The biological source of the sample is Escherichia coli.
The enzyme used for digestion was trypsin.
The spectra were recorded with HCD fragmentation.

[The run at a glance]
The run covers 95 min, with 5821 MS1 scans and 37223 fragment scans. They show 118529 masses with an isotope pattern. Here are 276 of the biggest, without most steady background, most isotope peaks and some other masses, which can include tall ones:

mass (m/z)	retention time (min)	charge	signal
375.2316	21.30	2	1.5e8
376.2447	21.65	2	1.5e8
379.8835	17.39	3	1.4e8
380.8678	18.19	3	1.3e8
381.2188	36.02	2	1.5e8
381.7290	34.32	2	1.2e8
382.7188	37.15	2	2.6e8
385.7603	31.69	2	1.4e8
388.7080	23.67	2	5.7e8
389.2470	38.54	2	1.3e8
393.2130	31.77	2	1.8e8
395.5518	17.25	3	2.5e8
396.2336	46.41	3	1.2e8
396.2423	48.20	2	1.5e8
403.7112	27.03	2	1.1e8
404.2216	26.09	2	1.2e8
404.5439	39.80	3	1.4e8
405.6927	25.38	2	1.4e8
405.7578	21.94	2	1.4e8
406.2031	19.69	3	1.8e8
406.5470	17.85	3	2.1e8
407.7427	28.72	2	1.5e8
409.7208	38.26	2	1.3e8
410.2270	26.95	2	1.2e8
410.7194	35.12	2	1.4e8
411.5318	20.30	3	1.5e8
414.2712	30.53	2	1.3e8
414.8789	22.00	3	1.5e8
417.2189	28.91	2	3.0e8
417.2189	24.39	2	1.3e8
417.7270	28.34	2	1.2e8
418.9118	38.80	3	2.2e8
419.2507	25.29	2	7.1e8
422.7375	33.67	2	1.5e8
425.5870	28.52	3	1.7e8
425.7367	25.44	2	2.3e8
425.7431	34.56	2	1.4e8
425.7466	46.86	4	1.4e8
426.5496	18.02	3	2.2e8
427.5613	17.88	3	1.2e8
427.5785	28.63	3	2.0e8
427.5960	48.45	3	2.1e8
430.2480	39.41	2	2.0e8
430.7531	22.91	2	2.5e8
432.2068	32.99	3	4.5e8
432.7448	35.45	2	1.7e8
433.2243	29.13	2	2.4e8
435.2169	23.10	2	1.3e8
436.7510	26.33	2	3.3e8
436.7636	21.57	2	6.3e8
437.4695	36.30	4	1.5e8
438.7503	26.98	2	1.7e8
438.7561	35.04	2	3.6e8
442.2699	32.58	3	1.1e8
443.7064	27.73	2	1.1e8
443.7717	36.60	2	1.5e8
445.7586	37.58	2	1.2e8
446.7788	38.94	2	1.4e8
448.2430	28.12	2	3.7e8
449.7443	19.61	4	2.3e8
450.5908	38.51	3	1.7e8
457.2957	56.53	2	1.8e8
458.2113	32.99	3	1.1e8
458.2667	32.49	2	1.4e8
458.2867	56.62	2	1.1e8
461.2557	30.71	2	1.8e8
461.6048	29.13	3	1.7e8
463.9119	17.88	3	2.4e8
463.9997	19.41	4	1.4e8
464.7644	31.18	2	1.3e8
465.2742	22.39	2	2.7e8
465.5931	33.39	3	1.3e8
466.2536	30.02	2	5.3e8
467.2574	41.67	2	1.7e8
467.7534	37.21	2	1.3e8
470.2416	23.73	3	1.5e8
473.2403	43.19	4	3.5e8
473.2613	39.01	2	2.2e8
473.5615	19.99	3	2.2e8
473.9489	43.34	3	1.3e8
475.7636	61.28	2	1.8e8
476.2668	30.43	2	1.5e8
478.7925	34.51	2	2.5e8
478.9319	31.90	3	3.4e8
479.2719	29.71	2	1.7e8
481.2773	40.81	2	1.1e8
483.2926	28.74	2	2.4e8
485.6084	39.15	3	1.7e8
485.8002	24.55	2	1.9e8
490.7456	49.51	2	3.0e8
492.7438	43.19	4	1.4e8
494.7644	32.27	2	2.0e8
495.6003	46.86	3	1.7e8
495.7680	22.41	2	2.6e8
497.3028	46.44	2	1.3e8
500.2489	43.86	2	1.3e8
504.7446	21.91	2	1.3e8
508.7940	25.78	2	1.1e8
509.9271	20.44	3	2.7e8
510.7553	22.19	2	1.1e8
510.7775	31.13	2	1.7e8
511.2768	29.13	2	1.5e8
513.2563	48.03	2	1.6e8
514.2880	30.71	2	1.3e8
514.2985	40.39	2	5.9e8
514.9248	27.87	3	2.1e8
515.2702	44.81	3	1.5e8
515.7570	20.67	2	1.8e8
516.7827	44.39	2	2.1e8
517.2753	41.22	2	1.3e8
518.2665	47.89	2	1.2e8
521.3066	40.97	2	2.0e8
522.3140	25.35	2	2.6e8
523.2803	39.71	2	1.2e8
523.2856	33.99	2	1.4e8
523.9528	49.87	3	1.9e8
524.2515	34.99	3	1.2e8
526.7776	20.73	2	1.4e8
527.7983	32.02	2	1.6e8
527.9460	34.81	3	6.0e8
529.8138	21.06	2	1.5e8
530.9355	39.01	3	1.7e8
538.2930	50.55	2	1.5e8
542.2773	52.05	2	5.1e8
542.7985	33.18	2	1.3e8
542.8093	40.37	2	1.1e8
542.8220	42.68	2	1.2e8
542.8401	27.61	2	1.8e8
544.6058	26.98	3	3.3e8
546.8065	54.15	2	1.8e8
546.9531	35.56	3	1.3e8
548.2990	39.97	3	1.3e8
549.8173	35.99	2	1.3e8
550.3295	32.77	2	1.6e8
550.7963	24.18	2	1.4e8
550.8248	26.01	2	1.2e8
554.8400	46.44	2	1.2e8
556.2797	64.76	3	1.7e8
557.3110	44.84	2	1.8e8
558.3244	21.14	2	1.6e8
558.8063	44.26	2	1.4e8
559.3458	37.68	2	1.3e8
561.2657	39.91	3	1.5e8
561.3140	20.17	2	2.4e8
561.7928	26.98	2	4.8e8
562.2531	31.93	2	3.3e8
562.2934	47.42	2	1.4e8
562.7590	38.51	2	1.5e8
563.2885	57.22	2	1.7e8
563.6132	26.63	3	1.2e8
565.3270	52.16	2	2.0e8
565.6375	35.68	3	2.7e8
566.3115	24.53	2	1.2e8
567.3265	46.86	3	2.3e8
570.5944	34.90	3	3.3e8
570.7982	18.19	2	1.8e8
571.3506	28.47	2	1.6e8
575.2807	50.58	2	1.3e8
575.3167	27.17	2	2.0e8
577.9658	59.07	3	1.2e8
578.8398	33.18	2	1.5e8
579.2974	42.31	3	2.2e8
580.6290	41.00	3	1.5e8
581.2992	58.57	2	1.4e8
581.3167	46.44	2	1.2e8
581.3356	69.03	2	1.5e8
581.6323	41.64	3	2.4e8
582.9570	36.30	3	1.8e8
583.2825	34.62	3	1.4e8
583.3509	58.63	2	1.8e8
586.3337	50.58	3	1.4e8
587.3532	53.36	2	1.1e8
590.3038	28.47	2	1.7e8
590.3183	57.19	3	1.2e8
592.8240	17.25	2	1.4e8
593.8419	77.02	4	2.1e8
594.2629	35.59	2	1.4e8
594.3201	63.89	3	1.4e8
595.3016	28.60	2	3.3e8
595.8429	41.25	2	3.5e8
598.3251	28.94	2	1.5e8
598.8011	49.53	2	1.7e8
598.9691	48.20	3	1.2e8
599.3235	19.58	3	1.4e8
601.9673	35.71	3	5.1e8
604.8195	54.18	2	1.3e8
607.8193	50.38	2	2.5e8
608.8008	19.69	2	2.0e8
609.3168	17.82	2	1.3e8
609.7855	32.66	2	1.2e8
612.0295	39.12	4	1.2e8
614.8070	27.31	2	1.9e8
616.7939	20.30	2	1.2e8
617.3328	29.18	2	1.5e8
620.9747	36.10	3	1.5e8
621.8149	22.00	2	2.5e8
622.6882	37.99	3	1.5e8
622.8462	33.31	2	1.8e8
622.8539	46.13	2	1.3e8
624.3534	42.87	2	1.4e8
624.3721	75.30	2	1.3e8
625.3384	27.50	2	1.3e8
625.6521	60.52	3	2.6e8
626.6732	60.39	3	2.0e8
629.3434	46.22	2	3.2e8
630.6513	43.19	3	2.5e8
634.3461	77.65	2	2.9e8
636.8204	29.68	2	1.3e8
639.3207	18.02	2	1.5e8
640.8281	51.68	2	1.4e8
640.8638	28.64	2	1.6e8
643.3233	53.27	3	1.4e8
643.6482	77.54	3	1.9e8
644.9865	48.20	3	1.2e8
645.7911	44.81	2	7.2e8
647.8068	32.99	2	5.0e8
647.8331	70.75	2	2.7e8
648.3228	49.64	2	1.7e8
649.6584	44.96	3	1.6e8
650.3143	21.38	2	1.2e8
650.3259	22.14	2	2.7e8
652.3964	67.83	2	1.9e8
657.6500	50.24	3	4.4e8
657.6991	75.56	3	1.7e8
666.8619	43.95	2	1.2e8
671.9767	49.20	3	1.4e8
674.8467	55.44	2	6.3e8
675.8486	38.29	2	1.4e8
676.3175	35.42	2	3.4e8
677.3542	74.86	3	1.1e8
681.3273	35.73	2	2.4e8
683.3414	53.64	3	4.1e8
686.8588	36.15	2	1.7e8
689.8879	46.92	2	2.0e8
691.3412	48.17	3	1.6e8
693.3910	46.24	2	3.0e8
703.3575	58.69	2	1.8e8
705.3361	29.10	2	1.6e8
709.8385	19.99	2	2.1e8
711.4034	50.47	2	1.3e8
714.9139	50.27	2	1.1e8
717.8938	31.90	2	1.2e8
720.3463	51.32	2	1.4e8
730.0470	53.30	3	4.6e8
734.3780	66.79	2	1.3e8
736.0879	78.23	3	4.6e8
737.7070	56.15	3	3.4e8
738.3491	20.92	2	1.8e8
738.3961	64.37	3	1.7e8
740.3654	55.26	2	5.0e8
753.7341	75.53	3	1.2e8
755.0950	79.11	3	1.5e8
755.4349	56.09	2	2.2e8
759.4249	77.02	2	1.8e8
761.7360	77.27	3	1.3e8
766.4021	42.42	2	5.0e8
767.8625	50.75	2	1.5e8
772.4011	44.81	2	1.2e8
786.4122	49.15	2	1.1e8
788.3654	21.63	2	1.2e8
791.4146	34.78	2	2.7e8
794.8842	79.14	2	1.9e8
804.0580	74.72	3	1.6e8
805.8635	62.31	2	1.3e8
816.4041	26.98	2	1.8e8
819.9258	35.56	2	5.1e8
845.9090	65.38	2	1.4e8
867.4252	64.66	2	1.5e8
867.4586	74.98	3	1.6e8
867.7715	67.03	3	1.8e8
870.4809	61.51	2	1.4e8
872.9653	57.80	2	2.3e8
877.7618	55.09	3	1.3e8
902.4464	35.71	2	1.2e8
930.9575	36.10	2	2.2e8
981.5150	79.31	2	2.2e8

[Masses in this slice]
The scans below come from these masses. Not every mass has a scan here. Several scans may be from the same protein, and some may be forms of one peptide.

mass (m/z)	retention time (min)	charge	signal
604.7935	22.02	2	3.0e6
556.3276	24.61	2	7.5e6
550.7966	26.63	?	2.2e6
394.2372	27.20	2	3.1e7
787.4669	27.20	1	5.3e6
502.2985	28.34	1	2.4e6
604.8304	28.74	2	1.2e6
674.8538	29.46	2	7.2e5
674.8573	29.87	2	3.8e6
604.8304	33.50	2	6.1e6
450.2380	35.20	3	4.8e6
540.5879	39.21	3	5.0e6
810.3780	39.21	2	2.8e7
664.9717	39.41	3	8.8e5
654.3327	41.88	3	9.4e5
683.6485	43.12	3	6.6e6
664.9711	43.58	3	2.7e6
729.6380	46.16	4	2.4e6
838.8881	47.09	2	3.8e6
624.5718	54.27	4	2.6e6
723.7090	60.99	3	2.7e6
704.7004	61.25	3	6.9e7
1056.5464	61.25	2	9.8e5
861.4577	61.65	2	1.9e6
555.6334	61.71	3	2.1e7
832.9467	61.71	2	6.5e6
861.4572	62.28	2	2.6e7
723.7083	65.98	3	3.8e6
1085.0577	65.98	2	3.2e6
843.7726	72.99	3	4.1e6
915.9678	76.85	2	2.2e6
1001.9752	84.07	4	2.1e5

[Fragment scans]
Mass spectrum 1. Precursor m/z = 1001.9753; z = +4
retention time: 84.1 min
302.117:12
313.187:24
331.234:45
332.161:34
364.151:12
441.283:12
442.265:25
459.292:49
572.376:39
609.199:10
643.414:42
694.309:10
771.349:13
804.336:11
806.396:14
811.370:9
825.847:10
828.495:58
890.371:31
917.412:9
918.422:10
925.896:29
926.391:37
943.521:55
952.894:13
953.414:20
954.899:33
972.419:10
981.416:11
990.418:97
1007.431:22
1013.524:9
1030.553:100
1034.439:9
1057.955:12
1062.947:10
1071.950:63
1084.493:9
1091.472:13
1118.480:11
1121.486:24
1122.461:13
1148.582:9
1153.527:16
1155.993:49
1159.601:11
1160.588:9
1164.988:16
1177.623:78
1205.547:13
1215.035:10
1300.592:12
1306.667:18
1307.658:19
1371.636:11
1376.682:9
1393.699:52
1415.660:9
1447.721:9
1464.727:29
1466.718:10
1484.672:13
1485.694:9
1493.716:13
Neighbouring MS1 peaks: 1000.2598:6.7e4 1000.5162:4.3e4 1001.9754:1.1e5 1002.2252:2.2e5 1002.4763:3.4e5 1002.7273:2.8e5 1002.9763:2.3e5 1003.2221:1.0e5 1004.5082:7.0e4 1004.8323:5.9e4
Explained peaks: {"y3": 331.234, "y4": 459.292, "y5": 572.376, "y6": 643.414, "y8": 828.495, "y9": 943.521, "y10": 1030.553, "y11": 1177.623, "y12": 1306.667, "y13": 1393.699, "y14": 1464.727, "y19(2+)": 1013.524, "b3": 609.199, "b15(2+)": 890.371, "b16(2+)": 954.899, "b17(2+)": 990.418, "b18(2+)": 1071.950, "b19(2+)": 1121.486, "b20(2+)": 1164.988, "y4-H2O": 441.283, "y4-NH3": 442.265, "y11-H2O": 1159.601, "y11-NH3": 1160.588, "y13-NH3": 1376.682, "y14-NH3": 1447.721, "b17-H2O(2+)": 981.416, "b18-H2O(2+)": 1062.947, "b20-H2O(2+)": 1155.993, "int QAL": 313.187, "int EAY": 364.151}
Potential peptides:
1. SLC(+305.07)AFGGLDAVTHAMEAYVSVLASEFSDGQALQALK | 0.85
2. another sequence or form | 0.15
Protein: Bifunctional aldehyde-alcohol dehydrogenase AdhE (adhE, P0A9Q8)

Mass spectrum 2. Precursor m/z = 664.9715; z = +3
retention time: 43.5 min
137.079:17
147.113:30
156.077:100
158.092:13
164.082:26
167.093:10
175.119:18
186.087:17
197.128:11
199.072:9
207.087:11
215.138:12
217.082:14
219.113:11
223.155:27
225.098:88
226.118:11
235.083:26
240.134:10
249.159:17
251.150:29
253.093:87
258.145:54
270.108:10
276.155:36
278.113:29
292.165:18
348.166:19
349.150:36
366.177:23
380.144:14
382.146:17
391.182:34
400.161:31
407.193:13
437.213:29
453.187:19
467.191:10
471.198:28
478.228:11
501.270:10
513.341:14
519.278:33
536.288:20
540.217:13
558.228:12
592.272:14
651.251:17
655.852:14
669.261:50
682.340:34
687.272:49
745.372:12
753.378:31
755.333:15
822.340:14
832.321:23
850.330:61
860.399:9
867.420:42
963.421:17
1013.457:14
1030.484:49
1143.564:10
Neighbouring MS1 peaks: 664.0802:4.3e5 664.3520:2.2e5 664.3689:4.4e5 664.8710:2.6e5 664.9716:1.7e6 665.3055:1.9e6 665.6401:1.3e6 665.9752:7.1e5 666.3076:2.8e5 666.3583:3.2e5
Explained peaks: {"y1": 147.113, "y2": 276.155, "y3": 391.182, "y4": 519.278, "y5": 682.340, "y6": 753.378, "y7": 867.420, "y8": 1030.484, "y9": 1143.564, "b2": 253.093, "b3": 400.161, "b4": 471.198, "b5": 558.228, "b6": 687.272, "b7": 850.330, "b8": 963.421, "y2-H2O": 258.145, "y4-H2O": 501.270, "y8-NH3": 1013.457, "b2-H2O": 235.083, "b3-H2O": 382.146, "b4-H2O": 453.187, "b5-H2O": 540.217, "b6-H2O": 669.261, "b7-H2O": 832.321, "a2": 225.098, "a7": 822.340, "int NA-CO": 158.092, "int NA": 186.087, "int SE-H2O": 199.072, "int SE": 217.082, "int FA": 219.113, "int YN": 278.113, "int YK": 292.165, "int YNA": 349.150, "int SEY": 380.144, "int YKD": 407.193, "int AYKD": 478.228}
Potential peptides:
1. N(+0.98)HFASEYIYNAYKDEK | 0.98
Protein: Bifunctional aldehyde-alcohol dehydrogenase AdhE (adhE, P0A9Q8)

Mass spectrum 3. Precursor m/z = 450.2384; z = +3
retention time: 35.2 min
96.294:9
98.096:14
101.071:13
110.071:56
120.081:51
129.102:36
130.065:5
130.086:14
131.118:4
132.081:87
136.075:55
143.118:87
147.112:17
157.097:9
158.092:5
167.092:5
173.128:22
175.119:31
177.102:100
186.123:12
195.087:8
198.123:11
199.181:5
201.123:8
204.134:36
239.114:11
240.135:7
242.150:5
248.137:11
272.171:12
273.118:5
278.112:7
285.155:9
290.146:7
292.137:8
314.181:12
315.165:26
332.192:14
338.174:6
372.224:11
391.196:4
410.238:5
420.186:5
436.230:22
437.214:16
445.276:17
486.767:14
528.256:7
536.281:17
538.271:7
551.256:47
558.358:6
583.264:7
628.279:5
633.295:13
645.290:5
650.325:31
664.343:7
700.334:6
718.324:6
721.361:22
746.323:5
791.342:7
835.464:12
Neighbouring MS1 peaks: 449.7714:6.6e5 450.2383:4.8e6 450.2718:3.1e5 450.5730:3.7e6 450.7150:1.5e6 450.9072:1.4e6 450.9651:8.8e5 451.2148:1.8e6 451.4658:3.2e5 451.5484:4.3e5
Explained peaks: {"y1": 147.112, "y2": 204.134, "y3": 332.192, "y4": 445.276, "y5": 558.358, "y8": 835.464, "y9(2+)": 486.767, "b6": 628.279, "b7": 791.342, "y1-H2O": 129.102, "y1-NH3": 130.086, "y2-H2O": 186.123, "y3-H2O": 314.181, "y3-NH3": 315.165, "a1": 177.102, "a2": 248.137, "int GGY": 278.112, "int GGYL": 391.196, "imm Q": 101.071, "imm H": 110.071, "imm F": 120.081, "imm Y": 136.075}
Potential peptides:
1. (+57.02)-FATHGGYLLQGK | 0.65
2. another sequence or form | 0.35
Protein: Bifunctional aldehyde-alcohol dehydrogenase AdhE (adhE, P0A9Q8), if the peptide is right

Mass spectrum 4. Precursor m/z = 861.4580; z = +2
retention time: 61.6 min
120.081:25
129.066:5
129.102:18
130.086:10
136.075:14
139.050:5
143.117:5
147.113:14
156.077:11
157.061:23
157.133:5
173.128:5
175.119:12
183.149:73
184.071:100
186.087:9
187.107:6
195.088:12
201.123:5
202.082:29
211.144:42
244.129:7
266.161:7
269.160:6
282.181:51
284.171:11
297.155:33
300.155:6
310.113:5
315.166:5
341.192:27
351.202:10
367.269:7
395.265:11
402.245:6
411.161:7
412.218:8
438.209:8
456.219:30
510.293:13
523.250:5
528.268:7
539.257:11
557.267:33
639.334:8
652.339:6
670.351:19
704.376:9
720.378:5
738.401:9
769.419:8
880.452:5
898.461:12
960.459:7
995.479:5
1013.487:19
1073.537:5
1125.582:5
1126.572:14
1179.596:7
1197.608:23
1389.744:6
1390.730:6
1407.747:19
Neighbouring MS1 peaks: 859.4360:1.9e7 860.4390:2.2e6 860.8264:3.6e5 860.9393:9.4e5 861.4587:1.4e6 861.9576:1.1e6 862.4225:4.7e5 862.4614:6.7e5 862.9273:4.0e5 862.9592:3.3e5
Explained peaks: {"y1": 147.113, "y2": 284.171, "y3": 341.192, "y4": 456.219, "y5": 557.267, "y6": 670.351, "y7": 769.419, "y8": 898.461, "y9": 1013.487, "y10": 1126.572, "y11": 1197.608, "y13": 1407.747, "y13(2+)": 704.376, "b2": 202.082, "b3": 315.166, "b4": 412.218, "y1-H2O": 129.102, "y1-NH3": 130.086, "y2-H2O": 266.161, "y4-H2O": 438.209, "y5-H2O": 539.257, "y6-H2O": 652.339, "y8-H2O": 880.452, "y9-H2O": 995.479, "y11-H2O": 1179.596, "y13-H2O": 1389.744, "y13-NH3": 1390.730, "b2-H2O": 184.071, "b3-H2O": 297.155, "int SL-CO": 173.128, "int LP-CO": 183.149, "int GH": 195.088, "int SL": 201.123, "int LP": 211.144, "int PIA": 282.181, "int ALD": 300.155, "int DGH": 310.113, "int LPIA": 395.265, "int TDGH": 411.161, "int PIALD": 510.293, "int PIALDE": 639.334}
Potential peptides:
1. (+57.02)-GSLPIALDEVITDGHK | 0.75
2. another sequence or form | 0.25
Protein: Bifunctional aldehyde-alcohol dehydrogenase AdhE (adhE, P0A9Q8), if the peptide is right

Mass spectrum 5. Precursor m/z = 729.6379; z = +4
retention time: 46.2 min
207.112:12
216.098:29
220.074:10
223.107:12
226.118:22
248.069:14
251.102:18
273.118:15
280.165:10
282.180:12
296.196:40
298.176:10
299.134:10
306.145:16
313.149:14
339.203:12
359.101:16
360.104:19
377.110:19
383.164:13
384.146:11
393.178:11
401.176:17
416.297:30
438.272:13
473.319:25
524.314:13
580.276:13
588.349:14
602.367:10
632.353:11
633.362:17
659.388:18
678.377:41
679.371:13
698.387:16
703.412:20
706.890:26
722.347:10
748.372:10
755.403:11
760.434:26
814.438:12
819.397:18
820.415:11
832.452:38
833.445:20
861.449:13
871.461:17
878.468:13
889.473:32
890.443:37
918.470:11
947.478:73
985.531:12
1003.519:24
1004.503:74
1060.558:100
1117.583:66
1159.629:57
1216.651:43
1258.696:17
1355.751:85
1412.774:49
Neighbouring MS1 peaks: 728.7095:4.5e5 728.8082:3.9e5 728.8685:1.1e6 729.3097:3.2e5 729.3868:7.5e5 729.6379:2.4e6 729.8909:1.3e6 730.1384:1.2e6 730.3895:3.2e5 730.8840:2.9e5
Explained peaks: {"y3": 416.297, "y5": 602.367, "y6": 703.412, "y7": 832.452, "y8": 947.478, "y9": 1060.558, "y10": 1159.629, "y11": 1258.696, "y12": 1355.751, "y12(2+)": 678.377, "y15(2+)": 814.438, "y17(2+)": 878.468, "b3": 306.145, "b4": 393.178, "b10": 1004.503, "b18-H2O(2+)": 820.415, "int GNT": 273.118, "int TPV-H2O": 280.165, "int PAI": 282.180, "int PVV": 296.196, "int TPV": 298.176, "int NTP": 313.149, "int PAIG": 339.203, "int PAIGV": 438.272}
Potential peptides:
1. AAYSSGK(+58.01)PAIGVGAGNTPVVIDETADIKR | 0.35
2. another sequence or form | 0.65
Protein: Bifunctional aldehyde-alcohol dehydrogenase AdhE (adhE, P0A9Q8), if the peptide is right

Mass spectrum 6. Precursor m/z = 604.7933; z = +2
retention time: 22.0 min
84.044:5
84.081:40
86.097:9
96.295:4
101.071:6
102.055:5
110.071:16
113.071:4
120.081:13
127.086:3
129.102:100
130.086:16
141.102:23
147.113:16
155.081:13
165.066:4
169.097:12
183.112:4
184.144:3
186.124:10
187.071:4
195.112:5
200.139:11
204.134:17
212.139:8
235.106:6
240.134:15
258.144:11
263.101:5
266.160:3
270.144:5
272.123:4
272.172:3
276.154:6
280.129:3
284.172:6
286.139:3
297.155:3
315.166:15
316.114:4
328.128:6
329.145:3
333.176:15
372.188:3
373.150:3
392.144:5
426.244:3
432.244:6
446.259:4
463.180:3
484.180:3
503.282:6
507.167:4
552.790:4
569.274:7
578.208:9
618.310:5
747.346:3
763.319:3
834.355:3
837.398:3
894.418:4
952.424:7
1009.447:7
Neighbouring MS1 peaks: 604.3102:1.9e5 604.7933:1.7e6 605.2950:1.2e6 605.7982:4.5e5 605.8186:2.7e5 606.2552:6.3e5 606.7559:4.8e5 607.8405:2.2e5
Explained peaks: {"y1": 147.113, "y2": 276.154, "y4": 446.259, "y5": 618.310, "y6": 747.346, "y7": 894.418, "y8": 1009.447, "y9(2+)": 569.274, "b2": 200.139, "b3": 315.166, "b6": 763.319, "b7": 834.355, "y1-H2O": 129.102, "y1-NH3": 130.086, "y2-H2O": 258.144, "b2-NH3": 183.112, "b3-H2O": 297.155, "int DFE": 392.144, "imm E-H2O": 84.044, "imm K-NH3": 84.081, "imm E": 102.055, "imm F": 120.081}
Potential peptides:
1. AKDFED(+57.02)AVEK | 0.65
2. another sequence or form | 0.35
Protein: Bifunctional aldehyde-alcohol dehydrogenase AdhE (adhE, P0A9Q8), if the peptide is right

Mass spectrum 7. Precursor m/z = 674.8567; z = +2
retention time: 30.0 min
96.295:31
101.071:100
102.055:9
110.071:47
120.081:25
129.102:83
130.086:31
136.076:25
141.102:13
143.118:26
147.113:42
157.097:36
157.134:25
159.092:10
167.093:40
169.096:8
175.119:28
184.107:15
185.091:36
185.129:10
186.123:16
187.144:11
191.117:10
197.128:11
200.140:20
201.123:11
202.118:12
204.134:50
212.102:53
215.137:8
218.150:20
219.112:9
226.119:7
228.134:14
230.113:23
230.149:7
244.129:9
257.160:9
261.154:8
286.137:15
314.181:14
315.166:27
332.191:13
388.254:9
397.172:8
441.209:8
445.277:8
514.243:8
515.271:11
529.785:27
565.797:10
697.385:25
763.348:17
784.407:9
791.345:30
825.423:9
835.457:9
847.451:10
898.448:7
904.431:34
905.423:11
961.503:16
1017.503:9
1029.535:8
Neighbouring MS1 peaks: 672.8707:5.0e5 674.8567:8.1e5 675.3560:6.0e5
Explained peaks: {"y1": 147.113, "y2": 204.134, "y3": 332.191, "y4": 445.277, "y8": 835.457, "y9": 1029.535, "y9(2+)": 515.271, "y10(2+)": 565.797, "b2": 219.112, "b4": 514.243, "b7": 791.345, "b8": 904.431, "b9": 1017.503, "y1-H2O": 129.102, "y1-NH3": 130.086, "y2-H2O": 186.123, "y3-H2O": 314.181, "y3-NH3": 315.166, "a2": 191.117, "a7": 763.348, "imm Q": 101.071, "imm H": 110.071, "imm F": 120.081, "imm Y": 136.076}
Potential peptides:
1. FATH(+57.02)GGYLLQGK | 0.75
2. another sequence or form | 0.25
Protein: Bifunctional aldehyde-alcohol dehydrogenase AdhE (adhE, P0A9Q8), if the peptide is right

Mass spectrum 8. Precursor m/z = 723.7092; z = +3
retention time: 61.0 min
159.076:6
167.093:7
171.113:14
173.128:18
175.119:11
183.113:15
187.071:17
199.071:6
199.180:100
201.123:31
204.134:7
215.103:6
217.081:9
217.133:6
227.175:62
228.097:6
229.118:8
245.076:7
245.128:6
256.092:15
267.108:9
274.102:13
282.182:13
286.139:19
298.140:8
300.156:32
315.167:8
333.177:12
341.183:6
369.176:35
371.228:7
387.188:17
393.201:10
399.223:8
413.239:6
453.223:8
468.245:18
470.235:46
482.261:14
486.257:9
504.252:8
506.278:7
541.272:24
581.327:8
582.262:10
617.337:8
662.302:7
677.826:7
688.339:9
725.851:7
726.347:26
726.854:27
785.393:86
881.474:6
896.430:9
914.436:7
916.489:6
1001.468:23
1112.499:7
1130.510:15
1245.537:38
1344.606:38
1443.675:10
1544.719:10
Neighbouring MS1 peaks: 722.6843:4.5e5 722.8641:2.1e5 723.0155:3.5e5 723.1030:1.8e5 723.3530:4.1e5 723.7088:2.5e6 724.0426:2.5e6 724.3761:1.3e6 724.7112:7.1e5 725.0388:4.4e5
Explained peaks: {"y1": 204.134, "y2": 333.177, "y2(2+)": 167.093, "y3": 470.235, "y4": 541.272, "y5": 688.339, "y6": 785.393, "y6(2+)": 393.201, "y7": 914.436, "y8": 1001.468, "y9": 1130.510, "y10": 1245.537, "y11": 1344.606, "y12": 1443.675, "y13": 1544.719, "b2": 227.175, "y2-H2O": 315.167, "y7-H2O": 896.430, "y9-H2O": 1112.499, "a2": 199.180, "int GE-CO": 159.076, "int IG": 171.113, "int VT-CO": 173.128, "int VT-H2O": 183.113, "int GE": 187.071, "int ES-H2O": 199.071, "int VT": 201.123, "int VD": 215.103, "int ES": 217.081, "int PF-CO": 217.133, "int EV": 229.118, "int DE": 245.076, "int PF": 245.128, "int HE": 267.108, "int GEV": 286.139, "int IGE": 300.156, "int GEVT": 387.188, "int IGEV": 399.223, "int LIGE": 413.239, "int PFAH": 453.223}
Potential peptides:
1. ILIGEVTVVDESEPFAHEK(+57.02) | 0.60
2. ILIGEVTVVDESEPFAHE(+57.02)K | 0.15
3. another sequence or form | 0.25
Protein: Bifunctional aldehyde-alcohol dehydrogenase AdhE (adhE, P0A9Q8), if the peptide is right

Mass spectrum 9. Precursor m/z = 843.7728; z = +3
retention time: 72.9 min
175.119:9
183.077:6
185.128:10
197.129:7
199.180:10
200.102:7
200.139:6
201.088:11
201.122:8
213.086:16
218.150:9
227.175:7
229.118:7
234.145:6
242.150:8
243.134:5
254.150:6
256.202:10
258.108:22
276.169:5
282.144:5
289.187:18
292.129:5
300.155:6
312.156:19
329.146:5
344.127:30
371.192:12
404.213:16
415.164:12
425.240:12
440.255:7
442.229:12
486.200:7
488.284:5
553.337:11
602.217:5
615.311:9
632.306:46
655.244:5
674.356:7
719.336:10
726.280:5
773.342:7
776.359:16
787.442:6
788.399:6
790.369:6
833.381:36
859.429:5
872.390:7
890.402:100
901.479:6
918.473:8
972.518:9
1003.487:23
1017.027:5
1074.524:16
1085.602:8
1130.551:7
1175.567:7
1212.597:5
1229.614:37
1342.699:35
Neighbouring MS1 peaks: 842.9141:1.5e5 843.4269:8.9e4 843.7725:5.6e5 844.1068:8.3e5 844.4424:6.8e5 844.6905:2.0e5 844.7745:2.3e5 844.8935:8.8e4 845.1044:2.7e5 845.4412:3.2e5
Explained peaks: {"y2": 218.150, "y3": 289.187, "y4": 404.213, "y6": 632.306, "y7": 719.336, "y8": 776.359, "y9": 833.381, "y10": 890.402, "y11": 1003.487, "y12": 1074.524, "b3": 258.108, "b4": 371.192, "b5": 442.229, "b8": 790.369, "b9": 918.473, "b11": 1130.551, "b12": 1229.614, "b12(2+)": 615.311, "b13": 1342.699, "y2-H2O": 200.139, "y2-NH3": 201.122, "y10-H2O": 872.390, "b8-NH3": 773.342, "b12-NH3": 1212.597, "int AE-H2O": 183.077, "int LA": 185.128, "int II-CO": 199.180, "int AE": 201.088, "int PD": 213.086, "int II": 227.175, "int ALG": 242.150, "int EL": 243.134, "int FK": 276.169, "int PDV": 312.156, "int PMD": 344.127, "int PMDA": 415.164, "int PDVI": 425.240, "int PMDAA": 486.200}
Potential peptides:
1. GAELANSFKPDVIIALGGGSPMDAAK | 0.99
Protein: Bifunctional aldehyde-alcohol dehydrogenase AdhE (adhE, P0A9Q8)

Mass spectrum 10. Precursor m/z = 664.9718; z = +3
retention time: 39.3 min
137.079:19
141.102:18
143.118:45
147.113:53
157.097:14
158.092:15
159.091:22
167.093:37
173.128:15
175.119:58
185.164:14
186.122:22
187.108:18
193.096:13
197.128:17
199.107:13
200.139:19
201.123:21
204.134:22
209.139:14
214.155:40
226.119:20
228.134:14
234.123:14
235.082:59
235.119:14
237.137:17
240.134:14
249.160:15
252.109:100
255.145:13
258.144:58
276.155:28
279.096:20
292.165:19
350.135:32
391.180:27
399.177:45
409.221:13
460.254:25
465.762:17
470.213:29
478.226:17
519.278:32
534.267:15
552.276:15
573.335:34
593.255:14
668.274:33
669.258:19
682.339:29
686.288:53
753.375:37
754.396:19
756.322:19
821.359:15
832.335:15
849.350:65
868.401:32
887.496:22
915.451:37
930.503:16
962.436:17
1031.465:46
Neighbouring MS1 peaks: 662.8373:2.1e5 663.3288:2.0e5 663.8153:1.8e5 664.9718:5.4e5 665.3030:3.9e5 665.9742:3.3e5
Same precursor as scan 2, but 4 min earlier. A modification may sit on another residue here, which would move the fragments between the two sites. The peaks in common include scan 2's y1, y2, y3, y4, y5 and y6.
Explained peaks: {"y1": 147.113, "y2": 276.155, "y3": 391.180, "y4": 519.278, "y5": 682.339, "y6": 753.375, "y7": 868.401, "y8": 1031.465, "b2": 252.109, "b3": 399.177, "b4": 470.213, "b6": 686.288, "b7": 849.350, "b8": 962.436, "y2-H2O": 258.144, "b2-NH3": 235.082, "b6-H2O": 668.274, "b6-NH3": 669.258, "a7": 821.359, "int YN(+0.98)": 279.096, "int YK": 292.165, "int YN(+0.98)A": 350.135, "int N(+0.98)AYK": 478.226}
Potential peptides:
1. NHFASEYIYN(+0.98)AYKDEK | 0.99
Protein: Bifunctional aldehyde-alcohol dehydrogenase AdhE (adhE, P0A9Q8)

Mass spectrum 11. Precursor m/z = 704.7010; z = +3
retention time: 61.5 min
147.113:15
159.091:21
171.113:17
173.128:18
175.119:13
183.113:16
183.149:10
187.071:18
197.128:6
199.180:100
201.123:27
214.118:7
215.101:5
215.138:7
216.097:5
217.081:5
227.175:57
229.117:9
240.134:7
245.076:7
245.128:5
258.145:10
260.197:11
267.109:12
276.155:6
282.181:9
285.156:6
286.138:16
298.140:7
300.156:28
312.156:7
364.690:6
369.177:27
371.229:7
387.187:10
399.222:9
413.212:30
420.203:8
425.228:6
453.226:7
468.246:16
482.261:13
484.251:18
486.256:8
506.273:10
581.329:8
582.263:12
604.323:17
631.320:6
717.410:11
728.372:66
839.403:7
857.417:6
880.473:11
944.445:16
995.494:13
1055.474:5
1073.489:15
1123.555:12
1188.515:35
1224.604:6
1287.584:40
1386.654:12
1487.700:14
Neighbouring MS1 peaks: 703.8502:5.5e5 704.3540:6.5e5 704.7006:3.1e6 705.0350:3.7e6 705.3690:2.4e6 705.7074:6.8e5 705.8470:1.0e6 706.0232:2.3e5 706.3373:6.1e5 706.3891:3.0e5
Explained peaks: {"y1": 147.113, "y2": 276.155, "y3": 413.212, "y4": 484.251, "y5": 631.320, "y6": 728.372, "y6(2+)": 364.690, "y7": 857.417, "y8": 944.445, "y9": 1073.489, "y10": 1188.515, "y11": 1287.584, "y12": 1386.654, "y13": 1487.700, "b2": 227.175, "y2-H2O": 258.145, "y7-H2O": 839.403, "y7-H2O(2+)": 420.203, "y9-H2O": 1055.474, "a2": 199.180, "int IG": 171.113, "int VT-CO": 173.128, "int VT-H2O": 183.113, "int GE": 187.071, "int VT": 201.123, "int VD": 215.101, "int ES": 217.081, "int EV": 229.117, "int DE": 245.076, "int PF": 245.128, "int HE": 267.109, "int GEV": 286.138, "int IGE": 300.156, "int GEVT": 387.187, "int IGEV": 399.222, "int PFAH": 453.226, "int PFAHE": 582.263}
Potential peptides:
1. ILIGEVTVVDESEPFAHEK | 0.99
Protein: Bifunctional aldehyde-alcohol dehydrogenase AdhE (adhE, P0A9Q8)

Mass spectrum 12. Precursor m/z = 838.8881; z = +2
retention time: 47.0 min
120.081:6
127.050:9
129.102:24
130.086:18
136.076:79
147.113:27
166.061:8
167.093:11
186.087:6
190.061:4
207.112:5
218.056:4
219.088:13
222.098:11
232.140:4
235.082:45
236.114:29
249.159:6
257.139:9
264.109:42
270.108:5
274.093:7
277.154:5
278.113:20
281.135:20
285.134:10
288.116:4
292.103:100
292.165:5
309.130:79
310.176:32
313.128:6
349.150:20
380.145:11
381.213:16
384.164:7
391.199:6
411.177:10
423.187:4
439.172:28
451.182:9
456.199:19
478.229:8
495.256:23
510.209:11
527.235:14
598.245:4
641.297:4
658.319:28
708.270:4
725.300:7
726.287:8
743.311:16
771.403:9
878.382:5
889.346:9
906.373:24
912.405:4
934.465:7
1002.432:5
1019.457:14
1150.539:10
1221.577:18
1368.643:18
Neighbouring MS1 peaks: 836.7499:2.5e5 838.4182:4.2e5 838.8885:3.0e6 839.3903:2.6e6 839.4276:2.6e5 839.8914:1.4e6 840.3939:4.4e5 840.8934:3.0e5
Explained peaks: {"y1": 147.113, "y2": 310.176, "y3": 381.213, "y4": 495.256, "y5": 658.319, "y6": 771.403, "y7": 934.465, "y9": 1150.539, "y10": 1221.577, "y11": 1368.643, "b2": 309.130, "b3": 456.199, "b4": 527.235, "b6": 743.311, "b7": 906.373, "b8": 1019.457, "y1-H2O": 129.102, "y1-NH3": 130.086, "y2-H2O": 292.165, "y4-NH3": 478.229, "y5-NH3": 641.297, "b2-NH3": 292.103, "b3-NH3": 439.172, "b4-NH3": 510.209, "b6-H2O": 725.300, "b6-NH3": 726.287, "b7-NH3": 889.346, "b8-NH3": 1002.432, "a2": 281.135, "a7": 878.382, "int NA": 186.087, "int YI-CO": 249.159, "int HF-CO": 257.139, "int ASE-H2O": 270.108, "int YI": 277.154, "int YN": 278.113, "int HF": 285.134, "int ASE": 288.116, "int YNA": 349.150, "int SEY": 380.145, "int IYN": 391.199, "int ASEY": 451.182, "imm F": 120.081, "imm Y": 136.076}
Potential peptides:
1. (+57.02)-NHFASEYIYNAYK | 0.40
2. NH(+57.02)FASEYIYNAYK | 0.30
3. another sequence or form | 0.30
Protein: Bifunctional aldehyde-alcohol dehydrogenase AdhE (adhE, P0A9Q8), if the peptide is right

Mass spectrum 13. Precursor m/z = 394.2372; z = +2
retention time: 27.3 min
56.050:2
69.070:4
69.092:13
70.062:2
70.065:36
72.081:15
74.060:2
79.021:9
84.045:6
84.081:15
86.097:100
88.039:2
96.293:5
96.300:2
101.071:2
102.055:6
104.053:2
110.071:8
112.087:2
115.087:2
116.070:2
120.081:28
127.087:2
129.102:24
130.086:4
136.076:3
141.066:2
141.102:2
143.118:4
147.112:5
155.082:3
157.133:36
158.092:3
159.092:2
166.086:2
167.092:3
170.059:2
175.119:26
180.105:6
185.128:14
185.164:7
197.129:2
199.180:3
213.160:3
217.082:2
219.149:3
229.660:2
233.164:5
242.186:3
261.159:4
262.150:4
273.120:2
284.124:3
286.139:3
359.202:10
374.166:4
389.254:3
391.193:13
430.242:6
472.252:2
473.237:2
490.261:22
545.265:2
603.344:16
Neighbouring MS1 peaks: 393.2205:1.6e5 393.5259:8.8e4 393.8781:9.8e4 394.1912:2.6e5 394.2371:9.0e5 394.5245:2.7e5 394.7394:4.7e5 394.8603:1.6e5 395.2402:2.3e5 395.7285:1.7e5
Explained peaks: {"y1": 175.119, "y3": 391.193, "y4": 490.261, "y5": 603.344, "b2": 185.128, "y1-NH3": 158.092, "y2-NH3": 273.120, "y3-NH3": 374.166, "y4-H2O": 472.252, "y4-NH3": 473.237, "a2": 157.133, "int IV-CO": 185.164, "int IV": 213.160, "int TD": 217.082, "imm V": 72.081, "imm T": 74.060, "imm L/I": 86.097, "imm D": 88.039, "imm R-NH3": 112.087}
Potential peptides:
1. ALIVTDR | 0.99
Protein: Bifunctional aldehyde-alcohol dehydrogenase AdhE (adhE, P0A9Q8)

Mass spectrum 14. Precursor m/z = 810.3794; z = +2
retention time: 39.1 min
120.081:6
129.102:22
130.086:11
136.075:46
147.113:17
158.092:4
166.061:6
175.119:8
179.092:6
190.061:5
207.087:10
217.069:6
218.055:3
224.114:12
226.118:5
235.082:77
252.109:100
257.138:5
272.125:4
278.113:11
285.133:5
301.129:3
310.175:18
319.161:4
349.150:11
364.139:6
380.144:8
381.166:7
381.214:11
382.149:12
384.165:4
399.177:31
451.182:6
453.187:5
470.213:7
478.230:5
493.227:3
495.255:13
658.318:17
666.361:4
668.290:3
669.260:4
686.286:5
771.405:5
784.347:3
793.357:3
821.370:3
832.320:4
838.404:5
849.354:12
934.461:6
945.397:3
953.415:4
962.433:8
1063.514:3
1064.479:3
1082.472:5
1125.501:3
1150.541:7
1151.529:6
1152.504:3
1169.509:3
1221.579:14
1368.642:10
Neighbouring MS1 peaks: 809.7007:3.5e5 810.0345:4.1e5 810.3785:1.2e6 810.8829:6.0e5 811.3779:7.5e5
Against scan 10, the neutral mass is about 373.15 Da lighter. Shared peaks include that scan's b2, b3, b4, b6, b7, b8 and y1. Moved by the same mass: that scan's y7 to 495.255 (y4 here), y8 to 658.318 (y5 here).
Explained peaks: {"y1": 147.113, "y2": 310.175, "y3": 381.214, "y4": 495.255, "y5": 658.318, "y6": 771.405, "y7": 934.461, "y8": 1063.514, "y9": 1150.541, "y10": 1221.579, "y11": 1368.642, "b2": 252.109, "b3": 399.177, "b4": 470.213, "b6": 686.286, "b7": 849.354, "b8": 962.433, "b9": 1125.501, "y1-H2O": 129.102, "y1-NH3": 130.086, "y4-NH3": 478.230, "b2-NH3": 235.082, "b3-H2O": 381.166, "b3-NH3": 382.149, "b4-NH3": 453.187, "b6-NH3": 669.260, "b7-NH3": 832.320, "b8-NH3": 945.397, "a2": 224.114, "int HF-CO": 257.138, "int YN": 278.113, "int HF": 285.133, "int YNA": 349.150, "int SEY": 380.144, "int ASEY": 451.182, "int SEYI": 493.227, "imm F": 120.081, "imm Y": 136.075}
Potential peptides:
1. NHFASEYIYNAYK | 0.99
Protein: Bifunctional aldehyde-alcohol dehydrogenase AdhE (adhE, P0A9Q8)

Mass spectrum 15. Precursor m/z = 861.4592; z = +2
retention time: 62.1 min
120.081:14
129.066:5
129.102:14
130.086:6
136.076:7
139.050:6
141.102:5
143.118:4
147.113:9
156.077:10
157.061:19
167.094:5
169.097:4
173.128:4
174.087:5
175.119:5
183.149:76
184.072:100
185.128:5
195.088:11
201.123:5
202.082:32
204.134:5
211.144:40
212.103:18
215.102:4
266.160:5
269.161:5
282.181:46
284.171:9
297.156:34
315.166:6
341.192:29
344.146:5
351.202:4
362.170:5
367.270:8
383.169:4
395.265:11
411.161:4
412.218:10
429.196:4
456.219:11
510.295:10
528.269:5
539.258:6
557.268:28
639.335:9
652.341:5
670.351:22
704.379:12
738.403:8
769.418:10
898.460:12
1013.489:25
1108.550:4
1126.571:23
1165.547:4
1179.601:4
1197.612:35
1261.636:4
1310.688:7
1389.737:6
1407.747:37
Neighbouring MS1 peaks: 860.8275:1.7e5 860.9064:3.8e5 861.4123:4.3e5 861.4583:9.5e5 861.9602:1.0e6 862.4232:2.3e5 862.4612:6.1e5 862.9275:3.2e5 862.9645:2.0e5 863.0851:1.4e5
Explained peaks: {"y1": 147.113, "y2": 284.171, "y3": 341.192, "y4": 456.219, "y5": 557.268, "y6": 670.351, "y7": 769.418, "y8": 898.460, "y9": 1013.489, "y10": 1126.571, "y11": 1197.612, "y12": 1310.688, "y13": 1407.747, "y13(2+)": 704.379, "b2": 202.082, "b3": 315.166, "b4": 412.218, "y1-H2O": 129.102, "y1-NH3": 130.086, "y2-H2O": 266.160, "y5-H2O": 539.258, "y6-H2O": 652.341, "y11-H2O": 1179.601, "y13-H2O": 1389.737, "b2-H2O": 184.072, "b3-H2O": 297.156, "a2": 174.087, "int GH-CO": 167.094, "int SL-CO": 173.128, "int LP-CO": 183.149, "int IA": 185.128, "int GH": 195.088, "int SL": 201.123, "int LP": 211.144, "int PIA": 282.181, "int DEV": 344.146, "int LPIA": 395.265, "int TDGH": 411.161, "int ALDE": 429.196, "int PIALD": 510.295, "int PIALDE": 639.335}
Potential peptides:
1. (+57.02)-GSLPIALDEVITDGHK | 0.70
2. another sequence or form | 0.30
Protein: Bifunctional aldehyde-alcohol dehydrogenase AdhE (adhE, P0A9Q8), if the peptide is right

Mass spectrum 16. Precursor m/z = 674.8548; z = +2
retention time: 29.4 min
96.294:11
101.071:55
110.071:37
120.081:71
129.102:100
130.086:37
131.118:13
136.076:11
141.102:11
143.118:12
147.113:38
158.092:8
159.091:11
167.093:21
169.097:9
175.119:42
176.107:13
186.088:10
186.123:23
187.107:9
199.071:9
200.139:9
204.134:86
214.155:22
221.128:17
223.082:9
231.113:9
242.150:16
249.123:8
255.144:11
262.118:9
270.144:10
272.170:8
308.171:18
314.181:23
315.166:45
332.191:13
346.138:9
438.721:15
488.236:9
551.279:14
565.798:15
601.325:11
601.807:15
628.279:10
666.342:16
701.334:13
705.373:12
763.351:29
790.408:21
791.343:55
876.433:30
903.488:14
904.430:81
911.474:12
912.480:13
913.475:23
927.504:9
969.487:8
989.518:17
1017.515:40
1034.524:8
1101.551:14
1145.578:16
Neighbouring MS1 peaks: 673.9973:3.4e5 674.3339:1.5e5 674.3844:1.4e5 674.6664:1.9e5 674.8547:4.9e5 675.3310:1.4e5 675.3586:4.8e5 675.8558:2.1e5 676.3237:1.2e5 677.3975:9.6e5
Explained peaks: {"y1": 147.113, "y2": 204.134, "y3": 332.191, "y10(2+)": 565.798, "y11(2+)": 601.325, "b6": 628.279, "b7": 791.343, "b8": 904.430, "b9": 1017.515, "b10": 1145.578, "b11(2+)": 601.807, "y1-H2O": 129.102, "y1-NH3": 130.086, "y2-H2O": 186.123, "y2-NH3": 187.107, "y3-H2O": 314.181, "y3-NH3": 315.166, "a7": 763.351, "a8": 876.433, "a9": 989.518, "parent-NH3(2+)": 666.342, "int QG-CO": 158.092, "int QG": 186.088, "int LQ-CO": 214.155, "int LQ": 242.150, "imm Q": 101.071, "imm H": 110.071, "imm F": 120.081, "imm Y": 136.076}
Potential peptides:
1. FATH(+57.02)GGYLLQGK | 0.70
2. another sequence or form | 0.30
Protein: Bifunctional aldehyde-alcohol dehydrogenase AdhE (adhE, P0A9Q8), if the peptide is right

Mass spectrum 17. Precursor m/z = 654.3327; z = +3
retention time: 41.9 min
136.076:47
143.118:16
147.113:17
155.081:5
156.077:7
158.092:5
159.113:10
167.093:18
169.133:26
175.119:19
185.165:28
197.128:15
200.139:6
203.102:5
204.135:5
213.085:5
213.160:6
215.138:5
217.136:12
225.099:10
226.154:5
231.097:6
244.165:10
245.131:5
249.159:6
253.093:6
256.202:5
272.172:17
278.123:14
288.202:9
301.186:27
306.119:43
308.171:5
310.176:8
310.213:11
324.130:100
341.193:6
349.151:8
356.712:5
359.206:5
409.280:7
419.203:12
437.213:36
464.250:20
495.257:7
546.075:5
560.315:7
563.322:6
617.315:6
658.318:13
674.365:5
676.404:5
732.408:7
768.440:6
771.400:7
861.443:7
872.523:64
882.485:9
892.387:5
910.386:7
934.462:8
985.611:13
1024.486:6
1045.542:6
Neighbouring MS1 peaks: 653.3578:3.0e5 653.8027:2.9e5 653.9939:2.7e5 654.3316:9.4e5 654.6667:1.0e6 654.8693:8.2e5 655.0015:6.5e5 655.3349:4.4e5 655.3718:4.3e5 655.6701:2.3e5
Relative to scan 14, this peptide measures about 341.23 Da heavier. The peaks in common include that scan's y1, y2, y4, y5, y6 and y7.
Explained peaks: {"y1": 147.113, "y2": 310.176, "y4": 495.257, "y5": 658.318, "y6": 771.400, "y7": 934.462, "b2": 213.160, "a2": 185.165, "imm Y": 136.076}
Potential peptides:
1. VIKN(+0.98)HFASEYIYNAYK | 0.75
2. another sequence or form | 0.25
Protein: Bifunctional aldehyde-alcohol dehydrogenase AdhE (adhE, P0A9Q8), if the peptide is right

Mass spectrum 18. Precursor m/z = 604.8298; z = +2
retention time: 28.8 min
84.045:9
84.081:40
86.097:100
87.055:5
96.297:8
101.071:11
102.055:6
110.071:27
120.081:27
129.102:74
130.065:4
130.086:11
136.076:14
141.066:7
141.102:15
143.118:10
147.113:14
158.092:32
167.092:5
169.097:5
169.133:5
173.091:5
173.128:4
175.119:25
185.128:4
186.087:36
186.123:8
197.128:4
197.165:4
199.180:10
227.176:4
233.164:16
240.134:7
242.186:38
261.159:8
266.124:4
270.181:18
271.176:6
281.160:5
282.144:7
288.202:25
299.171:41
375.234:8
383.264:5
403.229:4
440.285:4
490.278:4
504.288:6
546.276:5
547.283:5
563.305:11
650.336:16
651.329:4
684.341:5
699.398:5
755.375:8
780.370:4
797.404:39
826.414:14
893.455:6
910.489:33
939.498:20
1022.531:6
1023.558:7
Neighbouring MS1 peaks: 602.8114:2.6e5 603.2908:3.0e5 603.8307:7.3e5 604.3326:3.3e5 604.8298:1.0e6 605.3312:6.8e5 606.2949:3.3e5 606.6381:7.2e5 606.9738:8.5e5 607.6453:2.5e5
Explained peaks: {"y1": 175.119, "y4": 563.305, "y5": 650.336, "y6": 797.404, "y7": 910.489, "b2": 186.087, "b3": 299.171, "y4-NH3": 546.276, "y6-NH3": 780.370, "y7-NH3": 893.455, "b3-H2O": 281.160, "b3-NH3": 282.144, "a1": 87.055, "a2": 158.092, "a3": 271.176, "int AI": 185.128, "int II-CO": 199.180, "int II": 227.176, "int IF-CO": 233.164, "int IF": 261.159, "imm L/I": 86.097, "imm H": 110.071, "imm F": 120.081}
Potential peptides:
1. NAIIFSPH(+57.02)PR | 0.70
2. another sequence or form | 0.30
Protein: Bifunctional aldehyde-alcohol dehydrogenase AdhE (adhE, P0A9Q8), if the peptide is right

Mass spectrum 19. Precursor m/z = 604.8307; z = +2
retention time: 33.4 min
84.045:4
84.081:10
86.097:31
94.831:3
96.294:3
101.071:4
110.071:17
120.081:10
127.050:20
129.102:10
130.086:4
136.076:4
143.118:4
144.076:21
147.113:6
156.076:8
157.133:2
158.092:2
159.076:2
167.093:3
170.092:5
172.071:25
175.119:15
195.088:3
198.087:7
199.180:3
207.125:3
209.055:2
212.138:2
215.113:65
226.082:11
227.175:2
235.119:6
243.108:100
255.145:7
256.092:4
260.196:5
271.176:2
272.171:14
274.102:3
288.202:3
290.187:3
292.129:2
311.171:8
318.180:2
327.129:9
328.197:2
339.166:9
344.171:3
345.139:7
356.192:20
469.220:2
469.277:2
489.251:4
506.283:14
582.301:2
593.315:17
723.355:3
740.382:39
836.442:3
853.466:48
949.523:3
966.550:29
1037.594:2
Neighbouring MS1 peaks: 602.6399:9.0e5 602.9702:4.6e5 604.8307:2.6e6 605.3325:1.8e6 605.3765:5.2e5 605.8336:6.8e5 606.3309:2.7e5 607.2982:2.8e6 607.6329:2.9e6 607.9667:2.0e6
Explained peaks: {"y1": 175.119, "y2": 272.171, "y4": 506.283, "y5": 593.315, "y6": 740.382, "y7": 853.466, "y8": 966.550, "y9": 1037.594, "b1": 172.071, "b2": 243.108, "b3": 356.192, "b4": 469.277, "y1-NH3": 158.092, "y2-NH3": 255.145, "y4-NH3": 489.251, "y6-NH3": 723.355, "y7-NH3": 836.442, "y8-NH3": 949.523, "b2-NH3": 226.082, "b3-NH3": 339.166, "a1": 144.076, "a2": 215.113, "a3": 328.197, "int II-CO": 199.180, "int PH-CO": 207.125, "int II": 227.175, "int PH": 235.119, "int FSPH": 469.220, "imm L/I": 86.097, "imm H": 110.071, "imm F": 120.081}
Potential peptides:
1. (+57.02)-NAIIFSPHPR | 0.85
2. another sequence or form | 0.15
Protein: Bifunctional aldehyde-alcohol dehydrogenase AdhE (adhE, P0A9Q8)

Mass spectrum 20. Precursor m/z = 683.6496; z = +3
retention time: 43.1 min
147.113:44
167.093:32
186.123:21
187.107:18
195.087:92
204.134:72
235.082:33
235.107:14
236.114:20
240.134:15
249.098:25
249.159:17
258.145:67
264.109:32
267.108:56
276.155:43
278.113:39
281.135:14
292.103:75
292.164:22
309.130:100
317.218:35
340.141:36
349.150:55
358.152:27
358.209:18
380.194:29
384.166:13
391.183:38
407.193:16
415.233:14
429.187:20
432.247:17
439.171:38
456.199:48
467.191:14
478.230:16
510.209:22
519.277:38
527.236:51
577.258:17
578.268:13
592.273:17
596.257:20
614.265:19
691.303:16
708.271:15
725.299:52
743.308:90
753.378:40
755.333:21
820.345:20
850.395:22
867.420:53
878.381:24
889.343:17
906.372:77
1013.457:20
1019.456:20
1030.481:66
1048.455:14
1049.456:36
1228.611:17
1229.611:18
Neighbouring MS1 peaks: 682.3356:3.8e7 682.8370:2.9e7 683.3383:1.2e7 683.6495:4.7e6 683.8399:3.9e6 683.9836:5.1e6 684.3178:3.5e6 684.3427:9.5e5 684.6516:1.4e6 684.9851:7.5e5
Relative to scan 10, this peptide measures about 56.03 Da heavier. Shared peaks include scan 10's y1, y2, y3, y4 and y6.
Explained peaks: {"y1": 147.113, "y2": 276.155, "y3": 391.183, "y4": 519.277, "y6": 753.378, "y7": 867.420, "y8": 1030.481, "b2": 309.130, "b3": 456.199, "b4": 527.236, "b5": 614.265, "b6": 743.308, "b7": 906.372, "b8": 1019.456, "y2-H2O": 258.145, "y7-NH3": 850.395, "y8-NH3": 1013.457, "b2-NH3": 292.103, "b3-NH3": 439.171, "b4-NH3": 510.209, "b5-H2O": 596.257, "b6-H2O": 725.299, "b7-NH3": 889.343, "a2": 281.135, "a7": 878.381, "int AY": 235.107, "int YN": 278.113, "int YK": 292.164, "int YNA": 349.150, "int YKD": 407.193, "int AYKD": 478.230}
Potential peptides:
1. (+57.02)-NHFASEYIYNAYKDEK | 0.50
2. NH(+57.02)FASEYIYNAYKDEK | 0.20
3. another sequence or form | 0.30
Protein: Bifunctional aldehyde-alcohol dehydrogenase AdhE (adhE, P0A9Q8), if the peptide is right

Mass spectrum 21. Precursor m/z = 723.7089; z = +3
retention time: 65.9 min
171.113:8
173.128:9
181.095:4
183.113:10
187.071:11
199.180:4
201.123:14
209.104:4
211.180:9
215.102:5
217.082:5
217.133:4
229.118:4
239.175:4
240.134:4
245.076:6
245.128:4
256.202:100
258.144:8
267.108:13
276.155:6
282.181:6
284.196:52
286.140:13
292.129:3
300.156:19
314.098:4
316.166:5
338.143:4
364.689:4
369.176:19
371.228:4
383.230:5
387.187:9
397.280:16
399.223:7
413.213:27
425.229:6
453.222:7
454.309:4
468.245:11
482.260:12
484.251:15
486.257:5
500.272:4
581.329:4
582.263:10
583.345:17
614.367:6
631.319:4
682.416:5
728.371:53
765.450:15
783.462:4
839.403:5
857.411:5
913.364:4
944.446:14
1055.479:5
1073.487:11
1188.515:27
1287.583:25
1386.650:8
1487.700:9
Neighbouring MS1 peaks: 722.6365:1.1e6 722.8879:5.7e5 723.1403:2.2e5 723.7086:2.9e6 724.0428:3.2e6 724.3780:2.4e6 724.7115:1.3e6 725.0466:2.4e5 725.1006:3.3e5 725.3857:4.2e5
Relative to scan 11, the neutral mass is about 57.02 Da heavier. Shared peaks include scan 11's y6(2+), y7, y8, y9, y10, y11, y12 and y13. Shifted by that mass: that scan's b2 to 284.196.
Explained peaks: {"y2": 276.155, "y3": 413.213, "y4": 484.251, "y5": 631.319, "y5(2+)": 316.166, "y6": 728.371, "y6(2+)": 364.689, "y7": 857.411, "y8": 944.446, "y9": 1073.487, "y10": 1188.515, "y11": 1287.583, "y12": 1386.650, "y13": 1487.700, "b1": 171.113, "b2": 284.196, "b3": 397.280, "b5": 583.345, "b6": 682.416, "b7": 783.462, "y2-H2O": 258.144, "y7-H2O": 839.403, "y9-H2O": 1055.479, "b7-H2O": 765.450, "a2": 256.202, "int VT-CO": 173.128, "int VT-H2O": 183.113, "int GE": 187.071, "int VT": 201.123, "int AH": 209.104, "int VD": 215.102, "int ES": 217.082, "int PF-CO": 217.133, "int EV": 229.118, "int DE": 245.076, "int PF": 245.128, "int HE": 267.108, "int GEV": 286.140, "int IGE": 300.156, "int AHE": 338.143, "int GEVT": 387.187, "int IGEV": 399.223, "int PFAH": 453.222, "int PFAHE": 582.263}
Potential peptides:
1. (+57.02)-ILIGEVTVVDESEPFAHEK | 0.90
Protein: Bifunctional aldehyde-alcohol dehydrogenase AdhE (adhE, P0A9Q8)

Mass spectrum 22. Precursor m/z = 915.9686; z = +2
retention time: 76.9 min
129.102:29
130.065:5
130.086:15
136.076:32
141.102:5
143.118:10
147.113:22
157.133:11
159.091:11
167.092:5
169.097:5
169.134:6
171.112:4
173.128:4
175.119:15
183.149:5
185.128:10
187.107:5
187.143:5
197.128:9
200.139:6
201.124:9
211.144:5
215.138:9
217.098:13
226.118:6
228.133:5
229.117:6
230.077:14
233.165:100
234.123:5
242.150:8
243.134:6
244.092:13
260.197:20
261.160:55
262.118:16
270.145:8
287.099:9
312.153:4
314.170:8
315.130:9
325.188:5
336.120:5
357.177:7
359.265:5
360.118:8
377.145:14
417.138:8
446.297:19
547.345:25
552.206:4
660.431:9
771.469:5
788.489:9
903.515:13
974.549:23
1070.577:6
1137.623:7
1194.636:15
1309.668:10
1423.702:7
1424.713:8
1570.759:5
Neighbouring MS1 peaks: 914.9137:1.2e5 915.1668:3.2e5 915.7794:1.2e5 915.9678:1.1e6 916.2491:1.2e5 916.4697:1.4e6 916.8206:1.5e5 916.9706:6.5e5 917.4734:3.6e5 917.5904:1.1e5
Explained peaks: {"y1": 147.113, "y2": 260.197, "y3": 359.265, "y4": 446.297, "y5": 547.345, "y6": 660.431, "y7": 788.489, "y8": 903.515, "y9": 974.549, "y10": 1137.623, "y11": 1194.636, "y12": 1309.668, "y13": 1423.702, "b2": 261.160, "y1-H2O": 129.102, "y1-NH3": 130.086, "y7-NH3": 771.469, "a2": 233.165, "int SV-H2O": 169.097, "int SV": 187.107, "int IT-CO": 187.143, "int IT-H2O": 197.128, "int IT": 215.138, "int NN(+0.98)": 230.077, "int FN-CO": 234.123, "int QI": 242.150, "int DQ": 244.092, "int FN": 262.118, "int NN(+0.98)G": 287.099, "int ADQ": 315.130, "int N(+0.98)GY": 336.120, "int DQI": 357.177, "int FNN(+0.98)": 377.145, "imm Y": 136.076, "y13 isotope": 1424.713}
Potential peptides:
1. FLFNN(+0.98)GYADQITSVLK | 0.98
Protein: Bifunctional aldehyde-alcohol dehydrogenase AdhE (adhE, P0A9Q8)

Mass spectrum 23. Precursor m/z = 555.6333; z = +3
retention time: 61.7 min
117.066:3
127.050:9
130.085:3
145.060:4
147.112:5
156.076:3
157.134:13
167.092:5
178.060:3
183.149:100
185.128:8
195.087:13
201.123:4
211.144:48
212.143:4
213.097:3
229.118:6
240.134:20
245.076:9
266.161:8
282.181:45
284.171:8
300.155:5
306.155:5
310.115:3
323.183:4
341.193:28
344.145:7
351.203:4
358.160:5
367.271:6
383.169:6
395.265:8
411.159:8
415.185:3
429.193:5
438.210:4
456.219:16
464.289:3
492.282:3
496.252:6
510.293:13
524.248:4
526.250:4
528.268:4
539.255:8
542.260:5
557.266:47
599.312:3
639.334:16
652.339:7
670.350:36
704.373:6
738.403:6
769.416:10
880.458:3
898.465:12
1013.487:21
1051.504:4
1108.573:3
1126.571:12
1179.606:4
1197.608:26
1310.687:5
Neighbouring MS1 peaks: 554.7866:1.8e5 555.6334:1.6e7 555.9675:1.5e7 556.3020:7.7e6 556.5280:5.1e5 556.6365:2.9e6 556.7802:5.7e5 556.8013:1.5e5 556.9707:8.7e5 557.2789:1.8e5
Explained peaks: {"y1": 147.112, "y2": 284.171, "y3": 341.193, "y4": 456.219, "y5": 557.266, "y6": 670.350, "y7": 769.416, "y8": 898.465, "y9": 1013.487, "y10": 1126.571, "y11": 1197.608, "y11(2+)": 599.312, "y12": 1310.687, "y13(2+)": 704.373, "b2": 145.060, "y1-NH3": 130.085, "y2-H2O": 266.161, "y3-H2O": 323.183, "y4-H2O": 438.210, "y5-H2O": 539.255, "y6-H2O": 652.339, "y8-H2O": 880.458, "y11-H2O": 1179.606, "b2-H2O": 127.050, "b3-H2O": 240.134, "a2": 117.066, "int IA-CO": 157.134, "int GH-CO": 167.092, "int LP-CO": 183.149, "int IA": 185.128, "int GH": 195.087, "int SL": 201.123, "int LP": 211.144, "int LD": 229.118, "int DE": 245.076, "int PIA": 282.181, "int ALD": 300.155, "int DGH": 310.115, "int DEV": 344.145, "int LDE": 358.160, "int LPIA": 395.265, "int TDGH": 411.159, "int PIALD": 510.293, "int PIALDE": 639.334}
Potential peptides:
1. GSLPIALDEVITDGHK | 0.99
Protein: Bifunctional aldehyde-alcohol dehydrogenase AdhE (adhE, P0A9Q8)

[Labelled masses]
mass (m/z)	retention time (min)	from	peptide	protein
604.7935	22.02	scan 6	AKDFED(+57.02)AVEK (uncertain)	adhE, if the peptide is right
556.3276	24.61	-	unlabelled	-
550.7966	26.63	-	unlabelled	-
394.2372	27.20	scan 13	ALIVTDR	adhE
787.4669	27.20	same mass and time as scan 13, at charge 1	ALIVTDR	adhE
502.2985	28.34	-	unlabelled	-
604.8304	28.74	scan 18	NAIIFSPH(+57.02)PR (uncertain)	adhE, if the peptide is right
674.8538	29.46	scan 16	FATH(+57.02)GGYLLQGK (uncertain)	adhE, if the peptide is right
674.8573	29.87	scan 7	FATH(+57.02)GGYLLQGK (uncertain)	adhE, if the peptide is right
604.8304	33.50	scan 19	(+57.02)-NAIIFSPHPR	adhE
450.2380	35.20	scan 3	(+57.02)-FATHGGYLLQGK (uncertain)	adhE, if the peptide is right
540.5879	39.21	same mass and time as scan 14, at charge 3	NHFASEYIYNAYK	adhE
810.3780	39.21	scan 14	NHFASEYIYNAYK	adhE
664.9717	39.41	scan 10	NHFASEYIYN(+0.98)AYKDEK	adhE
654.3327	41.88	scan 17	VIKN(+0.98)HFASEYIYNAYK (uncertain)	adhE, if the peptide is right
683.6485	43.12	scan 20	(+57.02)-NHFASEYIYNAYKDEK (uncertain)	adhE, if the peptide is right
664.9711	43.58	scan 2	N(+0.98)HFASEYIYNAYKDEK	adhE
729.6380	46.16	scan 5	AAYSSGK(+58.01)PAIGVGAGNTPVVIDETADIKR (only a guess)	adhE, if the peptide is right
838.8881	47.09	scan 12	(+57.02)-NHFASEYIYNAYK (only a guess)	adhE, if the peptide is right
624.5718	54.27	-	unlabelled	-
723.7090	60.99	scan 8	ILIGEVTVVDESEPFAHEK(+57.02) (uncertain)	adhE, if the peptide is right
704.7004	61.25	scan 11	ILIGEVTVVDESEPFAHEK	adhE
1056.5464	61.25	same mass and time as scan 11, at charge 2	ILIGEVTVVDESEPFAHEK	adhE
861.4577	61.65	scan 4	(+57.02)-GSLPIALDEVITDGHK (uncertain)	adhE, if the peptide is right
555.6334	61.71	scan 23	GSLPIALDEVITDGHK	adhE
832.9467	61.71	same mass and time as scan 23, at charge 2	GSLPIALDEVITDGHK	adhE
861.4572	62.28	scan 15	(+57.02)-GSLPIALDEVITDGHK (uncertain)	adhE, if the peptide is right
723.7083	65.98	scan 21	(+57.02)-ILIGEVTVVDESEPFAHEK	adhE
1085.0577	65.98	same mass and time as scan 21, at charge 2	(+57.02)-ILIGEVTVVDESEPFAHEK	adhE
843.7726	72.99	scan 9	GAELANSFKPDVIIALGGGSPMDAAK	adhE
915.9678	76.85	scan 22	FLFNN(+0.98)GYADQITSVLK	adhE
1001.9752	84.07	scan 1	SLC(+305.07)AFGGLDAVTHAMEAYVSVLASEFSDGQALQALK	adhE

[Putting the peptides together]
- Scans 1, 2, 9, 10, 11, 13, 14, 19, 21, 22 and 23: 9 peptides of Bifunctional aldehyde-alcohol dehydrogenase AdhE (adhE, P0A9Q8). These scans cover residues 69-84, 132-141, 318-336, 465-480, 482-504, 528-553 and 645-680 of its 891 residues. Scans 3, 4, 5, 6, 7, 8, 12, 15, 16, 17, 18 and 20 may belong here too.